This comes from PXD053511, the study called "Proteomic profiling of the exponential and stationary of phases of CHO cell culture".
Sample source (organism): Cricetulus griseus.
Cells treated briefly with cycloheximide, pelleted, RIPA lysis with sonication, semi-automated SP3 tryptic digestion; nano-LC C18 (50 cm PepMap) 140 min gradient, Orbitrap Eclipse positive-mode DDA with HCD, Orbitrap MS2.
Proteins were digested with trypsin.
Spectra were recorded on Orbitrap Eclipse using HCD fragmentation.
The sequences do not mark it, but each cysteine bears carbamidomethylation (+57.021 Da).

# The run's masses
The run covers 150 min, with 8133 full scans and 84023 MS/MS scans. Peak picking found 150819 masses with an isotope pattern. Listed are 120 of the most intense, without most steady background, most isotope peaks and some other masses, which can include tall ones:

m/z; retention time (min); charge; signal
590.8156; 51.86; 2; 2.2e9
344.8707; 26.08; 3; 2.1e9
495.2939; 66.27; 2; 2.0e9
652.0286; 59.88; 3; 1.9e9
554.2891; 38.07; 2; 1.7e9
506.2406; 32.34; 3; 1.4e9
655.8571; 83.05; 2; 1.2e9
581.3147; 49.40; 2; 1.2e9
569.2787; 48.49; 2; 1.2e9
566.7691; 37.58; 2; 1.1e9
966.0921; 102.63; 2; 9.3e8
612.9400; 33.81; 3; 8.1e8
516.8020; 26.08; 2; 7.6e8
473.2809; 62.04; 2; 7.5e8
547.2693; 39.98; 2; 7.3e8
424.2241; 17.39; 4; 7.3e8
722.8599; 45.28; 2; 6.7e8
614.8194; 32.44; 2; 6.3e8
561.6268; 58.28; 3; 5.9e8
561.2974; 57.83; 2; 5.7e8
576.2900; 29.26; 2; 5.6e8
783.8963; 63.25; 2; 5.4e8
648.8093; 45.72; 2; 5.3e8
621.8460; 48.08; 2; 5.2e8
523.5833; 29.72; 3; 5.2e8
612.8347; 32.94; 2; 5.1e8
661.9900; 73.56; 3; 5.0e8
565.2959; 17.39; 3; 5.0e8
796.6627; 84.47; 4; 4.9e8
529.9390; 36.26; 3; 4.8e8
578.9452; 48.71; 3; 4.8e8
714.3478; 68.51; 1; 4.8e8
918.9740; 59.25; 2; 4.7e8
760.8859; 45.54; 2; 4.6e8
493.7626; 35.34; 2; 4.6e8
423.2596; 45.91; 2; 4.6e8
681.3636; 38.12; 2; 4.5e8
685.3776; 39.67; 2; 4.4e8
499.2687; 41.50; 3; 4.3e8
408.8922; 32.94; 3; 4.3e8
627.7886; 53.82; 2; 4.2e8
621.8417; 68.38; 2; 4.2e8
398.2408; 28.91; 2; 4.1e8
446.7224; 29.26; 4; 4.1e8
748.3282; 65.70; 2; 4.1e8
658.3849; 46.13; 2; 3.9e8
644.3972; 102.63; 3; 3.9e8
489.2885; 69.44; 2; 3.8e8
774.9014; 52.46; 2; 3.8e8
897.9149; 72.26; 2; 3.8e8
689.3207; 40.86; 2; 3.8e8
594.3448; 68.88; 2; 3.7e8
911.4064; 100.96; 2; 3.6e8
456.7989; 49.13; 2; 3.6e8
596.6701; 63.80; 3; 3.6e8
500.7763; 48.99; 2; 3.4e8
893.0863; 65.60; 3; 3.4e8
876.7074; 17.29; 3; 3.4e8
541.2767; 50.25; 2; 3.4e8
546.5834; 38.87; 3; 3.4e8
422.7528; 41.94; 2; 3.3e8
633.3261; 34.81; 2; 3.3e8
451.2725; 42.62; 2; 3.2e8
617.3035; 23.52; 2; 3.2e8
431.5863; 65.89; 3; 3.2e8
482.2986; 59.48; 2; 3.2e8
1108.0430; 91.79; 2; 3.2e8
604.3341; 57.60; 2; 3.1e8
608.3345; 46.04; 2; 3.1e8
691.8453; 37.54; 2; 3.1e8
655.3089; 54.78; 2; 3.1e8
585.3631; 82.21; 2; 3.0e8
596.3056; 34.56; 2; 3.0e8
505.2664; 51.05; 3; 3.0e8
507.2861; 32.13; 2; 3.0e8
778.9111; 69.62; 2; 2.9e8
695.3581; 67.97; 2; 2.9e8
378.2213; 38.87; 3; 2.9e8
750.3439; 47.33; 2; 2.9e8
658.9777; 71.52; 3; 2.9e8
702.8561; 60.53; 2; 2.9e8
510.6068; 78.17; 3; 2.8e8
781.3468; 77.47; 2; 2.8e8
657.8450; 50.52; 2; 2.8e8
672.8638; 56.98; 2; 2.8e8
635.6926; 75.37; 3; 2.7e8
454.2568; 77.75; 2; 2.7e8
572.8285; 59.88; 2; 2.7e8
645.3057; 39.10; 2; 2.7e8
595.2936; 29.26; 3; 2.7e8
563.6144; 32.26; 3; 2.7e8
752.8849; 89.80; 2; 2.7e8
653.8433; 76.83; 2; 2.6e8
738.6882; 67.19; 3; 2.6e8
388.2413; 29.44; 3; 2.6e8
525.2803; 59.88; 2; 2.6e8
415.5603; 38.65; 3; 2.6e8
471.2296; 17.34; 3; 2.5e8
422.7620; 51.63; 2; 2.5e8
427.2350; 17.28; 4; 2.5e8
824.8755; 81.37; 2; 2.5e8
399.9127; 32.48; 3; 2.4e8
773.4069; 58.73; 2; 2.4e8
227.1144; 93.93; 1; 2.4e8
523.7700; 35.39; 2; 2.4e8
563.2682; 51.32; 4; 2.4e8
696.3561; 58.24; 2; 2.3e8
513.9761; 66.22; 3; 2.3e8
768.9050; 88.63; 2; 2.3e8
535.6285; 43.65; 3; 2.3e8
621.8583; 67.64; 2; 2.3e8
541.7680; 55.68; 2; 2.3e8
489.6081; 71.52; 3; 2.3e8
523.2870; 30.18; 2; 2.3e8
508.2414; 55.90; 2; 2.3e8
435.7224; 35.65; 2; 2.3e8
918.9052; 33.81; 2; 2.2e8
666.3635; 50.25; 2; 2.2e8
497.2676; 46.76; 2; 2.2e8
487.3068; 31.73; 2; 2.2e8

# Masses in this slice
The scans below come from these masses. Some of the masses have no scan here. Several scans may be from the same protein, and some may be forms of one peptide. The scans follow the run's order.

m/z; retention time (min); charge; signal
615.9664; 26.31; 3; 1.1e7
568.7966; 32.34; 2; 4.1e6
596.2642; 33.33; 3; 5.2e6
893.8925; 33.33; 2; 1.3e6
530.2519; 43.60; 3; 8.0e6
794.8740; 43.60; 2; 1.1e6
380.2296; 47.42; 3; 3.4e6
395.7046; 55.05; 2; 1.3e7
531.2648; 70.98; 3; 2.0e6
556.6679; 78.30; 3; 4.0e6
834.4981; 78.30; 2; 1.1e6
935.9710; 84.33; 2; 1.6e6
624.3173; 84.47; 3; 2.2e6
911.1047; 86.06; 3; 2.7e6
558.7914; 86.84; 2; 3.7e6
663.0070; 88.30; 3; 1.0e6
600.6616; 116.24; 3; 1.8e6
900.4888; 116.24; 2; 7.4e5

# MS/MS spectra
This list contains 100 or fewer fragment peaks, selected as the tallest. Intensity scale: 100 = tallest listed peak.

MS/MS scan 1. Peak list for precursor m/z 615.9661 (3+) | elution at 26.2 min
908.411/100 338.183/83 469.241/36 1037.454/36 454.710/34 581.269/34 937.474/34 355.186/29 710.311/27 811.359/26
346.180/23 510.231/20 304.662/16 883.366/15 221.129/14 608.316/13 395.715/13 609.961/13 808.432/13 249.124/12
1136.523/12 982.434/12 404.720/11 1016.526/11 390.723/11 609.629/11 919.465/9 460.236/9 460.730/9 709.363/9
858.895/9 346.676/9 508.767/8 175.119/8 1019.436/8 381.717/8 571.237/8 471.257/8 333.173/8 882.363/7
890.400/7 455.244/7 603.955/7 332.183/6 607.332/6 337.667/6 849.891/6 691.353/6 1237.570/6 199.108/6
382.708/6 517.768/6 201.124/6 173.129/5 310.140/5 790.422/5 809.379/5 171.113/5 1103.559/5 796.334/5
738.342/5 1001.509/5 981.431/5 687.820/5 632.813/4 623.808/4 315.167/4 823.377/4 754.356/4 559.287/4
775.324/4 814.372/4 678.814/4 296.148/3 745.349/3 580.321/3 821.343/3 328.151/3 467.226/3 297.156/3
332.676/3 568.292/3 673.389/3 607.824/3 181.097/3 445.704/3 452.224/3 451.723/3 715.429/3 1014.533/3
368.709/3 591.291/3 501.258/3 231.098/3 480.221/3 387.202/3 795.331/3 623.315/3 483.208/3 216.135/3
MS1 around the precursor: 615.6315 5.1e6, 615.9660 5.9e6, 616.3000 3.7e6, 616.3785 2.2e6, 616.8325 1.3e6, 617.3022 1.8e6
Interpretation: unassigned
Some peaks fit a peptide that may have been co-isolated: KADGVHTVEPTEAGDYR (3+), giving 175.12 y1 | 315.17 b3 | 338.18 y2 | 471.26 b5 | 510.23 y4 | 581.27 y5 | 608.32 b6 | 709.36 b7 | 710.31 y6 | 808.43 b8 | 811.36 y7 | 908.41 y8 | 937.47 b9 | 1037.45 y9 | 1136.52 y10 | 1237.57 y11

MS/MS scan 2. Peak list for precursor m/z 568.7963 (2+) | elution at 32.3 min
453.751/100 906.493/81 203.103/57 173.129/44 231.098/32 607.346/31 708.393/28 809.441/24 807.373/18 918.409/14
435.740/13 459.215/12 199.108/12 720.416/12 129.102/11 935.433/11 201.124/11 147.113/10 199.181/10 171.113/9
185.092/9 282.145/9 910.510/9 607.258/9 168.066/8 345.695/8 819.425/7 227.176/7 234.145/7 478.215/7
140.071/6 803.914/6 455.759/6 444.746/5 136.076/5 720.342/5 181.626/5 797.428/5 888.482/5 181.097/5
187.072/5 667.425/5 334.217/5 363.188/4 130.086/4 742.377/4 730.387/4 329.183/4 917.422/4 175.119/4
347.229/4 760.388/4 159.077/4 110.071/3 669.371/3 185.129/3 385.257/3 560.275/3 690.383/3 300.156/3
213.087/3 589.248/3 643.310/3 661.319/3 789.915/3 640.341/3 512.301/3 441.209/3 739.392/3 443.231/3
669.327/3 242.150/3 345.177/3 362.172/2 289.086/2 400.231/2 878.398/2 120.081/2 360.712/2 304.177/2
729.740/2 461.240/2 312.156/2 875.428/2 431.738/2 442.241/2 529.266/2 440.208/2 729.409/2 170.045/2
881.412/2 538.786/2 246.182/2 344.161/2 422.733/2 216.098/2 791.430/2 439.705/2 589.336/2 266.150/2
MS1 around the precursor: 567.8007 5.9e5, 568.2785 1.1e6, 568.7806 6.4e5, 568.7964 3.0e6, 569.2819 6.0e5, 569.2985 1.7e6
Interpretation: TEPTTPYTVK (99%)
Source protein: Probable RNA-binding protein 19 (Rbm19, G3GU41)
Peak annotations: 129.10 y1-H2O | 130.09 y1-NH3 | 136.08 immonium Y | 147.11 y1 | 171.11 internal-PT-CO | 173.13 internal-TV-CO | 181.10 internal-PT-H2O | 199.11 internal-PT | 201.12 internal-TV | 203.10 a2 | 213.09 b2-H2O | 231.10 b2 | 246.18 y2 | 300.16 a3 | 304.18 y5(2+) | 344.16 internal-TPY-H2O | 345.70 y6-H2O(2+) | 347.23 y3 | 362.17 internal-TPY | 444.75 y8-H2O(2+) | 453.75 y8(2+) | 461.24 internal-PYTV | 560.28 internal-PTTPY | 589.34 y5-H2O | 607.35 y5 | 661.32 internal-PTTPYT | 690.38 y6-H2O | 708.39 y6 | 791.43 y7-H2O | 809.44 y7 | 888.48 y8-H2O | 906.49 y8

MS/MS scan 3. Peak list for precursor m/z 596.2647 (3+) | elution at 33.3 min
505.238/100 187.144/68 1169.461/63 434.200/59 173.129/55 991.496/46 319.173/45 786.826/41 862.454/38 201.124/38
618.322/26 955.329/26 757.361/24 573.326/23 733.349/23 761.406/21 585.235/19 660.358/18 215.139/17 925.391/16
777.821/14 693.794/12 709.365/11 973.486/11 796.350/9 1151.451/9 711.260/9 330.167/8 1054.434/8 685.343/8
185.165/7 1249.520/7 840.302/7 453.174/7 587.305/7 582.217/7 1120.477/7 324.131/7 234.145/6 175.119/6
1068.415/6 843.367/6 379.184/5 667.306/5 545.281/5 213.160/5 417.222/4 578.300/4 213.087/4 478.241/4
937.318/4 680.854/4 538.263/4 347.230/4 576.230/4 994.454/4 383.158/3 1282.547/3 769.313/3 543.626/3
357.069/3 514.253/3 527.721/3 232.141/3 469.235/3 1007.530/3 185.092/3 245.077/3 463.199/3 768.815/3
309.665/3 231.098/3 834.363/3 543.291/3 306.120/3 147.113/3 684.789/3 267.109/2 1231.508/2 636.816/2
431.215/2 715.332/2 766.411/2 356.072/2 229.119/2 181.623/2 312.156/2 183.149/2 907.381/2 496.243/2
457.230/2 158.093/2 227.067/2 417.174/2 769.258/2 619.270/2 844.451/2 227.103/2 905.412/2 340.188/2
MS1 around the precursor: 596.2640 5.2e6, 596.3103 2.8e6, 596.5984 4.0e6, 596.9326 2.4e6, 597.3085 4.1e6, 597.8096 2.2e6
Interpretation: TLGEHEEEEDLADSGR (99%)
Source protein: Probable RNA-binding protein 19 (Rbm19, G3GU41)
Peak annotations: 158.09 y1-NH3 | 175.12 y1 | 187.14 a2 | 215.14 b2 | 227.07 internal-ED-H2O | 229.12 internal-DL | 232.14 y2 | 245.08 internal-ED | 267.11 internal-EH | 306.12 internal-GEH-H2O | 309.67 y6(2+) | 319.17 y3 | 324.13 internal-GEH | 417.17 y4-NH3 | 434.20 y4 | 453.17 internal-GEHE | 463.20 b8(2+) | 505.24 y5 | 527.72 b9(2+) | 538.26 b5 | 576.23 b10-H2O(2+) | 585.24 b10(2+) | 618.32 y6 | 667.31 b6 | 684.79 y12-H2O(2+) | 693.79 y12(2+) | 715.33 y7-H2O | 733.35 y7 | 769.31 b14-H2O(2+) | 777.82 y14-H2O(2+) | 786.83 y14(2+) | 796.35 b7 | 834.36 y15-H2O(2+) | 843.37 y15(2+) | 907.38 b8-H2O | 925.39 b8 | 1054.43 b9 | 1120.48 y10 | 1151.45 b10-H2O | 1169.46 b10 | 1231.51 y11-H2O | 1249.52 y11 | 1282.55 b11
Probably mixed in: SLETTSPEISK (2+), giving 147.11 y1 | 201.12 b2 | 234.15 y2 | 330.17 b3 | 347.23 y3 | 431.22 b4 | 573.33 y5 | 660.36 y6 | 761.41 y7 | 862.45 y8 | 991.50 y9

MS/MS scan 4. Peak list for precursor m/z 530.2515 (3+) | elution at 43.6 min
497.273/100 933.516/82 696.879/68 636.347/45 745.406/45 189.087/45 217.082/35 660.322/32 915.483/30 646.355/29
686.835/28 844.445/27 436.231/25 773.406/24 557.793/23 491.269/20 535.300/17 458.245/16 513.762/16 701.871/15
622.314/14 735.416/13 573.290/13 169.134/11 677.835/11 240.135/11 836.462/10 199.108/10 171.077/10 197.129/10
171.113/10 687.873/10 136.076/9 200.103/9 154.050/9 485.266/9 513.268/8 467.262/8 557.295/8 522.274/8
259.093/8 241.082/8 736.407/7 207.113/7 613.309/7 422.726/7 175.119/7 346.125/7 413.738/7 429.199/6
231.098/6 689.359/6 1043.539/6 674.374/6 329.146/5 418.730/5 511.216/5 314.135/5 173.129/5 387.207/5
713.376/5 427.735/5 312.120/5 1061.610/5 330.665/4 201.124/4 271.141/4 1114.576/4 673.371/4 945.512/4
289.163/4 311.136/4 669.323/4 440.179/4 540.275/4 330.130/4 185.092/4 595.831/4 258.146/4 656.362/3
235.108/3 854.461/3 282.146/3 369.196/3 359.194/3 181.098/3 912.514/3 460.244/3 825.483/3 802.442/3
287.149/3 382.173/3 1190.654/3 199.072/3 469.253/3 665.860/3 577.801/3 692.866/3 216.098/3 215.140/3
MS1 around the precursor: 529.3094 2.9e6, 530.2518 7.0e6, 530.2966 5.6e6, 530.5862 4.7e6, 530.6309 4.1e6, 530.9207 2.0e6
Interpretation: SEEEAQAALSHFNR (99%)
Source protein: Probable RNA-binding protein 19 (Rbm19, G3GU41)
Peak annotations: 175.12 y1 | 189.09 a2 | 199.07 b2-H2O | 217.08 b2 | 271.14 internal-AQA | 287.15 y4(2+) | 289.16 y2 | 311.14 internal-EAQ-H2O | 312.12 internal-EEA-H2O | 329.15 internal-EAQ | 330.13 internal-EEA | 330.67 y5(2+) | 346.13 b3 | 387.21 y6(2+) | 422.73 y7(2+) | 436.23 y3 | 458.25 y8(2+) | 513.27 y9-H2O(2+) | 513.76 y9-NH3(2+) | 522.27 y9(2+) | 557.79 y10(2+) | 573.29 y4 | 613.31 y11-H2O(2+) | 622.31 y11(2+) | 660.32 y5 | 677.84 y12-H2O(2+) | 686.84 y12(2+) | 773.41 y6 | 844.45 y7 | 915.48 y8 | 1043.54 y9 | 1114.58 y10

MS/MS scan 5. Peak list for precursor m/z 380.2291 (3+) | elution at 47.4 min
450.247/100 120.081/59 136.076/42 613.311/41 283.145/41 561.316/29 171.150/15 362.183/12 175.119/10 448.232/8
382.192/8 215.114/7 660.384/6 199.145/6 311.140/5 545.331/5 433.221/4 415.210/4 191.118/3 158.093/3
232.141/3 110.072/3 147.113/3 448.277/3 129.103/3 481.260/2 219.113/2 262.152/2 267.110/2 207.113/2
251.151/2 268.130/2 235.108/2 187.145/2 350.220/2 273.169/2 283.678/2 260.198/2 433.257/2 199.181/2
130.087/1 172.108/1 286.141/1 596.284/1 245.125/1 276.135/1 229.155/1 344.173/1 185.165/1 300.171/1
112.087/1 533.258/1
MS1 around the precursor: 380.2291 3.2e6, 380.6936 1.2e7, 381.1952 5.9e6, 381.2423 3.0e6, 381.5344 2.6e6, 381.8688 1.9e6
Interpretation: MLHVLPSTIK (90%)
Source protein: Probable RNA-binding protein 19 (Rbm19, G3GU41)
Peak annotations: 110.07 immonium H | 129.10 y1-H2O | 130.09 y1-NH3 | 147.11 y1 | 260.20 y2 | 273.17 y5(2+) | 382.19 b3 | 448.28 y4 | 481.26 b4 | 545.33 y5

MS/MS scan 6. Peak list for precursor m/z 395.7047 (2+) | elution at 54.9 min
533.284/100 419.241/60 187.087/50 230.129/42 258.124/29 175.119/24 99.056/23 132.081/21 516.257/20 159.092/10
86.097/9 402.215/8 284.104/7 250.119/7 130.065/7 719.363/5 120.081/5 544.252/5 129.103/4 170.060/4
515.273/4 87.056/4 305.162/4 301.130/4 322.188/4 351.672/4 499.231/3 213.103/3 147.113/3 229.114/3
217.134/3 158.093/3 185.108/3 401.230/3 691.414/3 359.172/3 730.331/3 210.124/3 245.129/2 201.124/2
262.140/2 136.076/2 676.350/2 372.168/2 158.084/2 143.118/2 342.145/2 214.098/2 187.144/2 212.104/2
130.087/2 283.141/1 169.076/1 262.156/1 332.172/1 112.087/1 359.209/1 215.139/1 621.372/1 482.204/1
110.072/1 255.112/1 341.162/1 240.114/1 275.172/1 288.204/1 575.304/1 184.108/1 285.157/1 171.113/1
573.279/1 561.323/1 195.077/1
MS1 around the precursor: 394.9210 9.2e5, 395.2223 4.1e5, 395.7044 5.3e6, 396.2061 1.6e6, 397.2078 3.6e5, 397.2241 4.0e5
Interpretation: WAGGPFR (75%)
Peak annotations: 112.09 immonium R-NH3 | 120.08 immonium F | 158.09 y1-NH3 | 159.09 immonium W | 175.12 y1 | 212.10 internal-GGP | 217.13 internal-PF-CO | 230.13 a2 | 240.11 b2-H2O | 245.13 internal-PF | 258.12 b2 | 283.14 internal-AGGP | 305.16 y2-NH3 | 322.19 y2 | 359.17 internal-GGPF | 372.17 b4 | 401.23 y3-H2O | 402.22 y3-NH3 | 419.24 y3 | 516.26 y5-NH3 | 533.28 y5

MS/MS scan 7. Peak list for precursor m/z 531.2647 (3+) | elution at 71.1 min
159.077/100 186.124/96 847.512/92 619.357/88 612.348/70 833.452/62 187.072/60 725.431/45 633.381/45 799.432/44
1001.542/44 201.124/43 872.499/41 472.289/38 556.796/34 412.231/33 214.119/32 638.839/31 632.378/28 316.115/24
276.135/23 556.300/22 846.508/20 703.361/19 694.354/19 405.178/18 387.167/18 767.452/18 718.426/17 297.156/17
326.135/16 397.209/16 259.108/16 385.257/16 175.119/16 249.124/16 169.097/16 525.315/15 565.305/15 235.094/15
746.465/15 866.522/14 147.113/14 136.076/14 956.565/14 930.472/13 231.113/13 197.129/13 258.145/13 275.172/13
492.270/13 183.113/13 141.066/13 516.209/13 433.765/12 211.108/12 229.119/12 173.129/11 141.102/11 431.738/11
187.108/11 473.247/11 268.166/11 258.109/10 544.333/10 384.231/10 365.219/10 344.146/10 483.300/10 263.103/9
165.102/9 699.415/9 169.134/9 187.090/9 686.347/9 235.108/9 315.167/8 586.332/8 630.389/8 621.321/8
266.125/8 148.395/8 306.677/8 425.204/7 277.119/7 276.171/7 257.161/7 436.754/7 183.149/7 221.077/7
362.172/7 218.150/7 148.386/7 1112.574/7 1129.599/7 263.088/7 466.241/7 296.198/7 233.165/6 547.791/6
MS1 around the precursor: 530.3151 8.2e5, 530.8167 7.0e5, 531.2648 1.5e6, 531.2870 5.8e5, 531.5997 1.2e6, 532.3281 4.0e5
Interpretation: DAEFQEFLSIHQK (99%)
Source protein: Probable RNA-binding protein 19 (Rbm19, G3GU41)
Peak annotations: 147.11 y1 | 159.08 a2 | 187.07 b2 | 257.16 y2-H2O | 258.15 y2-NH3 | 275.17 y2 | 306.68 y5(2+) | 316.12 b3 | 387.17 internal-EFQ-H2O | 405.18 internal-EFQ | 412.23 y3 | 436.75 y7(2+) | 466.24 internal-SIHQ | 492.27 y8-H2O(2+) | 525.32 y4 | 556.30 y9-H2O(2+) | 556.80 y9-NH3(2+) | 565.31 y9(2+) | 612.35 y5 | 638.84 y10(2+) | 694.35 y11-H2O(2+) | 703.36 y11(2+) | 725.43 y6 | 872.50 y7 | 1001.54 y8 | 1112.57 y9-NH3 | 1129.60 y9

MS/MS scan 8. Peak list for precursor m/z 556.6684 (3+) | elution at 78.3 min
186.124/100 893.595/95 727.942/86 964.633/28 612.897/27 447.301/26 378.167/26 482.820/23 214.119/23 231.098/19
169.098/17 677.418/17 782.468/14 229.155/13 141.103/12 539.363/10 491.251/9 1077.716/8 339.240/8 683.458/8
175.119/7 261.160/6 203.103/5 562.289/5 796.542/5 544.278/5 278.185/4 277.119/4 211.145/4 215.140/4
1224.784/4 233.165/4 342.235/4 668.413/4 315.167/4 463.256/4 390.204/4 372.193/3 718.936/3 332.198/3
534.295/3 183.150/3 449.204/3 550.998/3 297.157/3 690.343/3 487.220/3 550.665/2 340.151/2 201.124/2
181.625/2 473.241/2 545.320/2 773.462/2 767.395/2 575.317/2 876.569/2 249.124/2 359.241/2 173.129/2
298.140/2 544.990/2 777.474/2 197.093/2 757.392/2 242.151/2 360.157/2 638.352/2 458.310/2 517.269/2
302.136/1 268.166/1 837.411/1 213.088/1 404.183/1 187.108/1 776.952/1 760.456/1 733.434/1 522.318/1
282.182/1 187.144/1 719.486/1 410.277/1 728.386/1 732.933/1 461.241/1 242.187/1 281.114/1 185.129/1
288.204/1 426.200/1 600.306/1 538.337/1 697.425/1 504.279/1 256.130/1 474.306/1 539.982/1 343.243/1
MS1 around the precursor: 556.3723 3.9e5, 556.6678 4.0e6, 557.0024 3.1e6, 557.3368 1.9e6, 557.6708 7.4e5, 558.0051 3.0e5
Interpretation: NVTEFLAPLKPVAIR (99%)
Source protein: Probable RNA-binding protein 19 (Rbm19, G3GU41)
Peak annotations: 141.10 internal-AP-CO | 169.10 internal-AP | 173.13 internal-VT-CO | 175.12 y1 | 183.15 internal-PL-CO | 185.13 internal-LA | 186.12 a2 | 197.09 b2-NH3 | 201.12 internal-VT | 203.10 internal-TE-CO | 211.15 internal-PL | 213.09 internal-TE-H2O | 214.12 b2 | 231.10 internal-TE | 233.17 internal-FL-CO | 242.19 internal-LK | 249.12 internal-EF-CO | 261.16 internal-FL | 268.17 internal-PVA | 277.12 internal-EF | 278.19 y5(2+) | 282.18 internal-LAP | 288.20 y2 | 297.16 b3-H2O | 298.14 b3-NH3 | 315.17 b3 | 332.20 internal-FLA | 339.24 internal-PLK | 342.24 y6(2+) | 359.24 y3 | 360.16 internal-TEF-H2O | 372.19 internal-EFL-H2O | 378.17 internal-TEF | 390.20 internal-EFL | 410.28 internal-APLK | 426.20 b4-H2O | 447.30 y8(2+) | 458.31 y4 | 461.24 internal-EFLA | 474.31 y9-NH3(2+) | 482.82 y9(2+) | 491.25 internal-TEFL | 538.34 y5-NH3 | 539.36 y10(2+) | 550.67 p-H2O(3+) | 551.00 p-NH3(3+) | 612.90 y11(2+) | 668.41 y12-H2O(2+) | 677.42 y12(2+) | 683.46 y6 | 718.94 y13-H2O(2+) | 727.94 y13(2+) | 757.39 b7-H2O | 777.47 y14(2+) | 796.54 y7 | 876.57 y8-NH3 | 893.60 y8 | 964.63 y9 | 1077.72 y10 | 1224.78 y11
Probably mixed in: FAMEPEEFDADTLR (3+), giving 504.28 y4 | 575.32 y5 | 690.34 y6 | 837.41 y7

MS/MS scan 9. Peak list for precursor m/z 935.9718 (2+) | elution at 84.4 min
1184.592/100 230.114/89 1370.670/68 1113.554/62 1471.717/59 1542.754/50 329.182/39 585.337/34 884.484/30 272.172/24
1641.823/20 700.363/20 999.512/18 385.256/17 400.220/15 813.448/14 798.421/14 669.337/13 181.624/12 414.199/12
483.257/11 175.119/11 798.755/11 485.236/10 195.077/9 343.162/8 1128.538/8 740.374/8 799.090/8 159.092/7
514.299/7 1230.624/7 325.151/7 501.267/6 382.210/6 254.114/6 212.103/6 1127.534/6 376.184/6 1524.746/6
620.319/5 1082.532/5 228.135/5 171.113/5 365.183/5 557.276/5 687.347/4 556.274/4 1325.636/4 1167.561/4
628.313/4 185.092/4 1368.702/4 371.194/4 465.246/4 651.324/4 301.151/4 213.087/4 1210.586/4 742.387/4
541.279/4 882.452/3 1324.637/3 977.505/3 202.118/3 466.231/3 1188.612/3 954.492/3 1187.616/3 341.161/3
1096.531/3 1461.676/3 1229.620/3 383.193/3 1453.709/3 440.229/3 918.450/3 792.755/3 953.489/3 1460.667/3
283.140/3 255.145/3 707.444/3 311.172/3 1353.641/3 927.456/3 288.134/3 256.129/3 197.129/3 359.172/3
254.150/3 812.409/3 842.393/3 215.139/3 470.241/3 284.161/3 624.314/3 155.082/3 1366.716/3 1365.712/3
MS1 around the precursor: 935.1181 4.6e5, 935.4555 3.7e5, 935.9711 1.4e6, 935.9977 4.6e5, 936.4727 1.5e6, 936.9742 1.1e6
Interpretation: TQVATWANDALDAELPR (99%)
Source protein: Probable RNA-binding protein 19 (Rbm19, G3GU41)
Peak annotations: 159.09 immonium W | 171.11 internal-VA | 175.12 y1 | 202.12 a2 | 212.10 b2-H2O | 213.09 b2-NH3 | 228.14 internal-QV | 230.11 b2 | 255.15 y2-NH3 | 272.17 y2 | 288.13 internal-TW | 311.17 b3-H2O | 329.18 b3 | 341.16 internal-ATW-H2O | 359.17 internal-ATW | 371.19 internal-ALDA | 382.21 b4-H2O | 383.19 b4-NH3 | 385.26 y3 | 400.22 b4 | 414.20 internal-NDAL | 483.26 b5-H2O | 501.27 b5 | 514.30 y4 | 557.28 y10(2+) | 585.34 y5 | 669.34 b6-H2O | 687.35 b6 | 700.36 y6 | 740.37 b7-H2O | 812.41 y15-H2O(2+) | 813.45 y7 | 884.48 y8 | 927.46 p-NH3(2+) | 999.51 y9 | 1096.53 y10-NH3 | 1113.55 y10 | 1167.56 y11-NH3 | 1184.59 y11 | 1353.64 y12-NH3 | 1370.67 y12 | 1453.71 y13-H2O | 1471.72 y13 | 1524.75 y14-H2O | 1542.75 y14 | 1641.82 y15
Probably mixed in: WPDFNQEAYVGGTMVR (2+), giving 620.32 y6 | 882.45 y8 | 953.49 y9 | 1082.53 y10 | 1210.59 y11 | 1324.64 y12

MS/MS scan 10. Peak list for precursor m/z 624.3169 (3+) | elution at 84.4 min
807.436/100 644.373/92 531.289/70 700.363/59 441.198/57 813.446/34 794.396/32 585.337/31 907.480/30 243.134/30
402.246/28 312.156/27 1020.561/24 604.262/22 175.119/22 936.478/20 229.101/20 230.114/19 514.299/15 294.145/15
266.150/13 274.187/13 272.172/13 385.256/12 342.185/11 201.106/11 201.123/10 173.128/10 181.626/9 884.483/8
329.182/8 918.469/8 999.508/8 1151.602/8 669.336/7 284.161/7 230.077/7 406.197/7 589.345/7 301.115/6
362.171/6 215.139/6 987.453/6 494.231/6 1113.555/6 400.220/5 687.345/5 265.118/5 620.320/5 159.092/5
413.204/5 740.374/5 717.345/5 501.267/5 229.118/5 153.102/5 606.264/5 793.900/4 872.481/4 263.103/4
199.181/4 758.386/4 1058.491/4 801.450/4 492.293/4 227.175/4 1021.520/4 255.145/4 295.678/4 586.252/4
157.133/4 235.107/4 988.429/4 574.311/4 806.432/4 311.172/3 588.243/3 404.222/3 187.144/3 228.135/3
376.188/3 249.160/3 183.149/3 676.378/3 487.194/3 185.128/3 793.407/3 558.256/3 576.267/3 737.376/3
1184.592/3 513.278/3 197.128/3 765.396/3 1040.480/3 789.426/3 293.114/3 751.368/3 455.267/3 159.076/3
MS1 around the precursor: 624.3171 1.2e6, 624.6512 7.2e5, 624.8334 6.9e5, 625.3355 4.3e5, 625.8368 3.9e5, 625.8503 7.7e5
Same neutral mass as scan 9, in a different charge state and at about the same time. Recurring here: scan 9's y4, y5, y6, y7, y8, y9, y10 and y11.
Interpretation: TQVATWANDALDAELPR (99%)
Source protein: Probable RNA-binding protein 19 (Rbm19, G3GU41)
Peak annotations: 159.09 immonium W | 175.12 y1 | 230.11 b2 | 255.15 y2-NH3 | 272.17 y2 | 301.12 internal-AND | 311.17 b3-H2O | 312.16 b3-NH3 | 329.18 b3 | 385.26 y3 | 400.22 b4 | 487.19 internal-WAND | 501.27 b5 | 514.30 y4 | 585.34 y5 | 669.34 b6-H2O | 687.35 b6 | 700.36 y6 | 740.37 b7-H2O | 758.39 b7 | 813.45 y7 | 884.48 y8 | 987.45 b9 | 999.51 y9 | 1040.48 b10-H2O | 1058.49 b10 | 1113.56 y10 | 1184.59 y11
Probably mixed in: PMILGYWNVR (2+), giving 229.10 b2 | 274.19 y2 | 342.19 b3 | 455.27 b4 | 574.31 y4 | 737.38 y5 | 794.40 y6 | 907.48 y7 | 1020.56 y8 | 1151.60 y9

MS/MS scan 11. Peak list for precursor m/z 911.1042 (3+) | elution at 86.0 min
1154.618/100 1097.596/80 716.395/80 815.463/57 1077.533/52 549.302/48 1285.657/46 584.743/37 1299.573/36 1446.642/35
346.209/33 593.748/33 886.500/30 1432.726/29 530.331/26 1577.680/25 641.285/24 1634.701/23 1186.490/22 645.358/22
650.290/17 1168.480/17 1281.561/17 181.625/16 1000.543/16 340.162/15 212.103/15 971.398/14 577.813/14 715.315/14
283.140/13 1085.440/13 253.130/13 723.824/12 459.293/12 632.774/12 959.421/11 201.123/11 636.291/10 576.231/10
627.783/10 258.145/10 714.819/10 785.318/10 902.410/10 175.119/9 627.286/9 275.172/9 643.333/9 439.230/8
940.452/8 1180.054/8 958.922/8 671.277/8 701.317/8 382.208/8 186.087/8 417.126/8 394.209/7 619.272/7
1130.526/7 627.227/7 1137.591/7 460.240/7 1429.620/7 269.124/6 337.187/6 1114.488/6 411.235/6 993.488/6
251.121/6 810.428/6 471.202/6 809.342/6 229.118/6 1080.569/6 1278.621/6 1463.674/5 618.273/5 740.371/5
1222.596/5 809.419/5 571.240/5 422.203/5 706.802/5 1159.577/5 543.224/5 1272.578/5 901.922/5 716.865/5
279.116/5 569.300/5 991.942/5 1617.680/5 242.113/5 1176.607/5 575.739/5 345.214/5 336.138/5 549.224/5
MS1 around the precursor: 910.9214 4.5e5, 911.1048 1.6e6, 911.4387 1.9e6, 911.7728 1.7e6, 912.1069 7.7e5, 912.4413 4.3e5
Interpretation: ANSSSSHNWNTLFMGPNAVADAIAQK (99%)
Source protein: Probable RNA-binding protein 19 (Rbm19, G3GU41)
Peak annotations: 186.09 b2 | 212.10 internal-PN | 251.12 internal-FM-CO | 258.15 y2-NH3 | 269.12 internal-GPN | 275.17 y2 | 279.12 internal-FM | 283.14 internal-PNA | 336.14 b7(2+) | 340.16 internal-GPNA | 346.21 y3 | 382.21 internal-PNAV | 459.29 y4 | 530.33 y5 | 543.22 b10(2+) | 549.30 y11(2+) | 569.30 y12-NH3(2+) | 577.81 y12(2+) | 584.74 b11-H2O(2+) | 593.75 b11(2+) | 641.29 b12-H2O(2+) | 643.33 y13(2+) | 645.36 y6 | 650.29 b12(2+) | 671.28 b7 | 714.82 b13-H2O(2+) | 715.32 b13-NH3(2+) | 716.40 y7 | 716.87 y14(2+) | 723.82 b13(2+) | 785.32 b8 | 809.34 b15-NH3(2+) | 815.46 y8 | 886.50 y9 | 958.92 b18(2+) | 959.42 b18(2+)+i | 971.40 b9 | 1000.54 y10 | 1080.57 y11-NH3 | 1085.44 b10 | 1097.60 y11 | 1137.59 y12-NH3 | 1154.62 y12 | 1168.48 b11-H2O | 1186.49 b11 | 1281.56 b12-H2O | 1285.66 y13 | 1299.57 b12 | 1429.62 b13-NH3 | 1432.73 y14 | 1446.64 b13 | 1577.68 b14 | 1617.68 b15-NH3 | 1634.70 b15

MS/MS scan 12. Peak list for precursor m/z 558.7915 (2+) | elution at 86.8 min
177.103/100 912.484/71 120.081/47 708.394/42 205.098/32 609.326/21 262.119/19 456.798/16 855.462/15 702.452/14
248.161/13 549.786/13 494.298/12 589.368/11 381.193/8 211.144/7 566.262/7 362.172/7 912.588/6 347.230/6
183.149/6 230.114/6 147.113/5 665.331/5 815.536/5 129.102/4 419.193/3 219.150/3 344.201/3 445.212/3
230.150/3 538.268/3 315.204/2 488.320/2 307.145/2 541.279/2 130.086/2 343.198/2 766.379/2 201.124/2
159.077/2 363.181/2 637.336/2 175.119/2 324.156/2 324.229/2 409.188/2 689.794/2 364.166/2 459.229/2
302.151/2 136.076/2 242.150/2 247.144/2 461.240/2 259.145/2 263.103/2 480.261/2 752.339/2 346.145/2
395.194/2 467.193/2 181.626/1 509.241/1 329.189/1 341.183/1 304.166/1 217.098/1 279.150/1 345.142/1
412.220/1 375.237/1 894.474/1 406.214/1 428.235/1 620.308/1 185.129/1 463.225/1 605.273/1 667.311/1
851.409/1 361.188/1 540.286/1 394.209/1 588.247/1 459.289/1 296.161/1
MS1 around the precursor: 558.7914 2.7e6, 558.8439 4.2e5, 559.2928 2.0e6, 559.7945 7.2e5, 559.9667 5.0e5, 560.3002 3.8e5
Interpretation: GFGFVDFVTK (99%)
Source protein: Probable RNA-binding protein 19 (Rbm19, G3GU41)
Peak annotations: 120.08 immonium F | 129.10 y1-H2O | 130.09 y1-NH3 | 147.11 y1 | 177.10 a2 | 201.12 internal-VT | 205.10 b2 | 219.15 internal-FV-CO | 230.15 y2-H2O | 247.14 internal-FV | 248.16 y2 | 262.12 b3 | 263.10 internal-DF | 296.16 y5-H2O(2+) | 304.17 internal-GFV | 347.23 y3 | 362.17 internal-FVD | 381.19 a4 | 409.19 b4 | 419.19 internal-GFVD | 428.24 y7(2+) | 461.24 internal-VDFV | 494.30 y4 | 509.24 internal-FVDF | 549.79 p-H2O(2+) | 605.27 b6-H2O | 609.33 y5 | 708.39 y6 | 752.34 b7-H2O | 851.41 b8-H2O | 855.46 y7 | 894.47 y8-H2O | 912.48 y8

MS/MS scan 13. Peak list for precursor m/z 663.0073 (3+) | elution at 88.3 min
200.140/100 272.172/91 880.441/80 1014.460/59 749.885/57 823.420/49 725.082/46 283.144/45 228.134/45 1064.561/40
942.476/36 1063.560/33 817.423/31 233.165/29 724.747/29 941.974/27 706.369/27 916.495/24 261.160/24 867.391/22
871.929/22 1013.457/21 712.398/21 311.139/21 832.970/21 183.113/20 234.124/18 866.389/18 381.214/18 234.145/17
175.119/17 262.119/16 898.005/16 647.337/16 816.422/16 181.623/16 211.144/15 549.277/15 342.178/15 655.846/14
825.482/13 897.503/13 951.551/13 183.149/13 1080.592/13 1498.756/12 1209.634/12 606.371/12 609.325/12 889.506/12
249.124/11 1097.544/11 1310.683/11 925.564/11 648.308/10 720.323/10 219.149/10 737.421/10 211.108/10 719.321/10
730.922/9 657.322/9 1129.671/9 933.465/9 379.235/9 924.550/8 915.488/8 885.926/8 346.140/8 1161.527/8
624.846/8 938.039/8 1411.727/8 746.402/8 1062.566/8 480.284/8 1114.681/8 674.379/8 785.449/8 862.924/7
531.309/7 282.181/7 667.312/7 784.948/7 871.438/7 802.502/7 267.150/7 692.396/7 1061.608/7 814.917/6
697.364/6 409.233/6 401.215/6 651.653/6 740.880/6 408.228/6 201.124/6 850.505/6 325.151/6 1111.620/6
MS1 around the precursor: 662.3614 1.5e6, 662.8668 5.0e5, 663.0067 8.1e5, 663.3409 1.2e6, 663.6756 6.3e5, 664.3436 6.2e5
Interpretation: NLNFSTTEETLKEVFSK (99%)
Source protein: Probable RNA-binding protein 19 (Rbm19, G3GU41)
Peak annotations: 200.14 a2 | 211.11 b2-NH3 | 228.13 b2 | 234.15 y2 | 325.15 b3-NH3 | 342.18 b3 | 381.21 y3 | 480.28 y4 | 609.33 y5 | 647.34 y11-NH3(2+) | 655.85 y11(2+) | 697.36 y12-H2O(2+) | 706.37 y12(2+) | 737.42 y6 | 740.88 y13-H2O(2+) | 749.89 y13(2+) | 823.42 y14(2+) | 850.51 y7 | 871.44 y15-H2O(2+) | 871.93 y15-NH3(2+) | 880.44 y15(2+) | 951.55 y8 | 1063.56 y9-NH3 | 1064.56 y9-NH3+i | 1080.59 y9 | 1209.63 y10 | 1310.68 y11 | 1411.73 y12 | 1498.76 y13

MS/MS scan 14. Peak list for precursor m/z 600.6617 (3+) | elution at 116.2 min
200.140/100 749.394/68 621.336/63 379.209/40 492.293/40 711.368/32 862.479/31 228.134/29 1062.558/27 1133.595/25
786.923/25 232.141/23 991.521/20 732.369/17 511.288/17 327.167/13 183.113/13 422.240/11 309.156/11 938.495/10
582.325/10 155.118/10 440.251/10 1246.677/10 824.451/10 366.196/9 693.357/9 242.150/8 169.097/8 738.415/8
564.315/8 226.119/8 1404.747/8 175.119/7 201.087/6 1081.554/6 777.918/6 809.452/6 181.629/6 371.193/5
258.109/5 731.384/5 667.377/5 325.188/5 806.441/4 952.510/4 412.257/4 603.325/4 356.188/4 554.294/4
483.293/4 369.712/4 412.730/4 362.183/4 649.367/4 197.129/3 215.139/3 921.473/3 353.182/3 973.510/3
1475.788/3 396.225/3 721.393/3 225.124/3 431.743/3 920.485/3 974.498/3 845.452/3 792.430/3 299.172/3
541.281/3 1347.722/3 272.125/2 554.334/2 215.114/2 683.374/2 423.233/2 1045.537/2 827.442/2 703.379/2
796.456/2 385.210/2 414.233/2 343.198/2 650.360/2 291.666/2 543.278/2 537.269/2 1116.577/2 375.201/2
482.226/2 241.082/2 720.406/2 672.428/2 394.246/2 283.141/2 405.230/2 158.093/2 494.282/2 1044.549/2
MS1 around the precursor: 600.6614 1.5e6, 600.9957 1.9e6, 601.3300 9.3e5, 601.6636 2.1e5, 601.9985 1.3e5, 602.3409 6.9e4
Interpretation: NLPAGTLAAELQEIFGR (99%)
Source protein: Probable RNA-binding protein 19 (Rbm19, G3GU41)
Peak annotations: 158.09 y1-NH3 | 169.10 internal-PA | 175.12 y1 | 197.13 internal-TL-H2O | 200.14 a2 | 201.09 internal-AE | 215.11 y2-NH3 | 215.14 internal-TL | 226.12 internal-PAG | 228.13 b2 | 232.14 y2 | 242.15 internal-LQ | 258.11 internal-QE | 272.13 internal-AAE | 325.19 b3 | 327.17 internal-PAGT | 343.20 internal-AGTL | 353.18 internal-ELQ-H2O | 362.18 y3-NH3 | 366.20 y6-H2O(2+) | 371.19 internal-ELQ | 375.20 y6(2+) | 379.21 y3 | 385.21 internal-LAAE | 396.23 b4 | 423.23 y7-NH3(2+) | 431.74 y7(2+) | 440.25 internal-PAGTL | 492.29 y4 | 511.29 internal-PAGTLA | 537.27 b6-NH3 | 554.29 b6 | 603.33 y5-H2O | 621.34 y5 | 649.37 b7-H2O | 667.38 b7 | 720.41 b8-H2O | 721.39 b8-NH3 | 731.38 y6-H2O | 732.37 y6-NH3 | 738.42 b8 | 749.39 y6 | 777.92 y15-H2O(2+) | 786.92 y15(2+) | 792.43 b9-NH3 | 809.45 b9 | 845.45 y7-NH3 | 862.48 y7 | 920.49 b10-H2O | 921.47 b10-NH3 | 938.50 b10 | 973.51 y8-H2O | 974.50 y8-NH3 | 991.52 y8 | 1044.55 y9-H2O | 1045.54 y9-NH3 | 1062.56 y9 | 1116.58 y10-NH3 | 1133.60 y10 | 1246.68 y11 | 1347.72 y12 | 1404.75 y13 | 1475.79 y14

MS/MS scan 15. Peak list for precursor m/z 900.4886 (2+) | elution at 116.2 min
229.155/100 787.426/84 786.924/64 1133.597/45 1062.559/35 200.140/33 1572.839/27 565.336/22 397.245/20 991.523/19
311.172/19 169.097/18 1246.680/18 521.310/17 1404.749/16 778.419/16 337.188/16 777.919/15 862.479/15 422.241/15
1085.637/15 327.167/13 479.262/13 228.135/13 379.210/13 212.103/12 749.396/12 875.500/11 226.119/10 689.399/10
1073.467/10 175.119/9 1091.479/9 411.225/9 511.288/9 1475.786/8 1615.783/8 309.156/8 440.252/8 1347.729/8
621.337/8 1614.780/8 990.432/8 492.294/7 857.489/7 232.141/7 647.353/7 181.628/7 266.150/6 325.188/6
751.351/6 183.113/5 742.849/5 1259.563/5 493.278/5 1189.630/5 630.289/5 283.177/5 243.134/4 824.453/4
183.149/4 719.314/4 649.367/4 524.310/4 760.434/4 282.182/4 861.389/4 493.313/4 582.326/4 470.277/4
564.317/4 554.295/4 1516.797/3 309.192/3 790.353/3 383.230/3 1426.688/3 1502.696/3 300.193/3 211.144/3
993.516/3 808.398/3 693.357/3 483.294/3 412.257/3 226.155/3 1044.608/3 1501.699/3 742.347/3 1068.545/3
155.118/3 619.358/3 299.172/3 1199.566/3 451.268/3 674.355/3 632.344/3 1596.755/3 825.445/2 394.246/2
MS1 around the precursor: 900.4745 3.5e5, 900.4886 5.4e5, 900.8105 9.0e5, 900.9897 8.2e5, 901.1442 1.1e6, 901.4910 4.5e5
Same neutral mass as scan 14, in a different charge state and at about the same time. Shared peaks include that scan's y8, y9, y10, y11, y12, y13, y14 and y15(2+).
Interpretation: NLPAGTLAAELQEIFGR (99%)
Source protein: Probable RNA-binding protein 19 (Rbm19, G3GU41)
Peak annotations: 175.12 y1 | 200.14 a2 | 226.12 internal-PAG | 228.14 b2 | 232.14 y2 | 282.18 internal-LPA | 325.19 b3 | 327.17 internal-PAGT | 379.21 y3 | 440.25 internal-PAGTL | 492.29 y4 | 511.29 internal-PAGTLA | 554.30 b6 | 621.34 y5 | 649.37 b7-H2O | 749.40 y6 | 777.92 y15-H2O(2+) | 778.42 y15-H2O(2+)+i | 786.92 y15(2+) | 787.43 y15(2+)+i | 862.48 y7 | 991.52 y8 | 1062.56 y9 | 1133.60 y10 | 1246.68 y11 | 1347.73 y12 | 1404.75 y13 | 1475.79 y14 | 1572.84 y15

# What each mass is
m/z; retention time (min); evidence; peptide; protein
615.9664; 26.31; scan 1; unassigned; -
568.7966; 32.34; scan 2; TEPTTPYTVK; Rbm19
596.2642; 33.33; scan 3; TLGEHEEEEDLADSGR; Rbm19
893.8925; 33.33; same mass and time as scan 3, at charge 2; TLGEHEEEEDLADSGR; Rbm19
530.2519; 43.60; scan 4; SEEEAQAALSHFNR; Rbm19
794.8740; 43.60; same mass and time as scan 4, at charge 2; SEEEAQAALSHFNR; Rbm19
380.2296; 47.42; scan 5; MLHVLPSTIK; Rbm19
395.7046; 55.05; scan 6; WAGGPFR (uncertain); -
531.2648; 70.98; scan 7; DAEFQEFLSIHQK; Rbm19
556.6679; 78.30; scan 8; NVTEFLAPLKPVAIR; Rbm19
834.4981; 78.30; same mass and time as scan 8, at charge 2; NVTEFLAPLKPVAIR; Rbm19
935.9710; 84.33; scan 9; TQVATWANDALDAELPR; Rbm19
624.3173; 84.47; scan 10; TQVATWANDALDAELPR; Rbm19
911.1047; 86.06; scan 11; ANSSSSHNWNTLFMGPNAVADAIAQK; Rbm19
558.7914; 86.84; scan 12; GFGFVDFVTK; Rbm19
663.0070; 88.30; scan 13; NLNFSTTEETLKEVFSK; Rbm19
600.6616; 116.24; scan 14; NLPAGTLAAELQEIFGR; Rbm19
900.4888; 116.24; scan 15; NLPAGTLAAELQEIFGR; Rbm19

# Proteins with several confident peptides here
- Scans 2, 3, 4, 5, 7, 8, 9, 10, 11, 12, 13, 14 and 15: 11 peptides of Probable RNA-binding protein 19 (Rbm19, G3GU41). These scans cover residues 51-64, 130-142, 144-160, 287-296, 308-322, 386-401, 470-479, 503-528, 590-606, 729-745 and 868-877 of its 954 residues.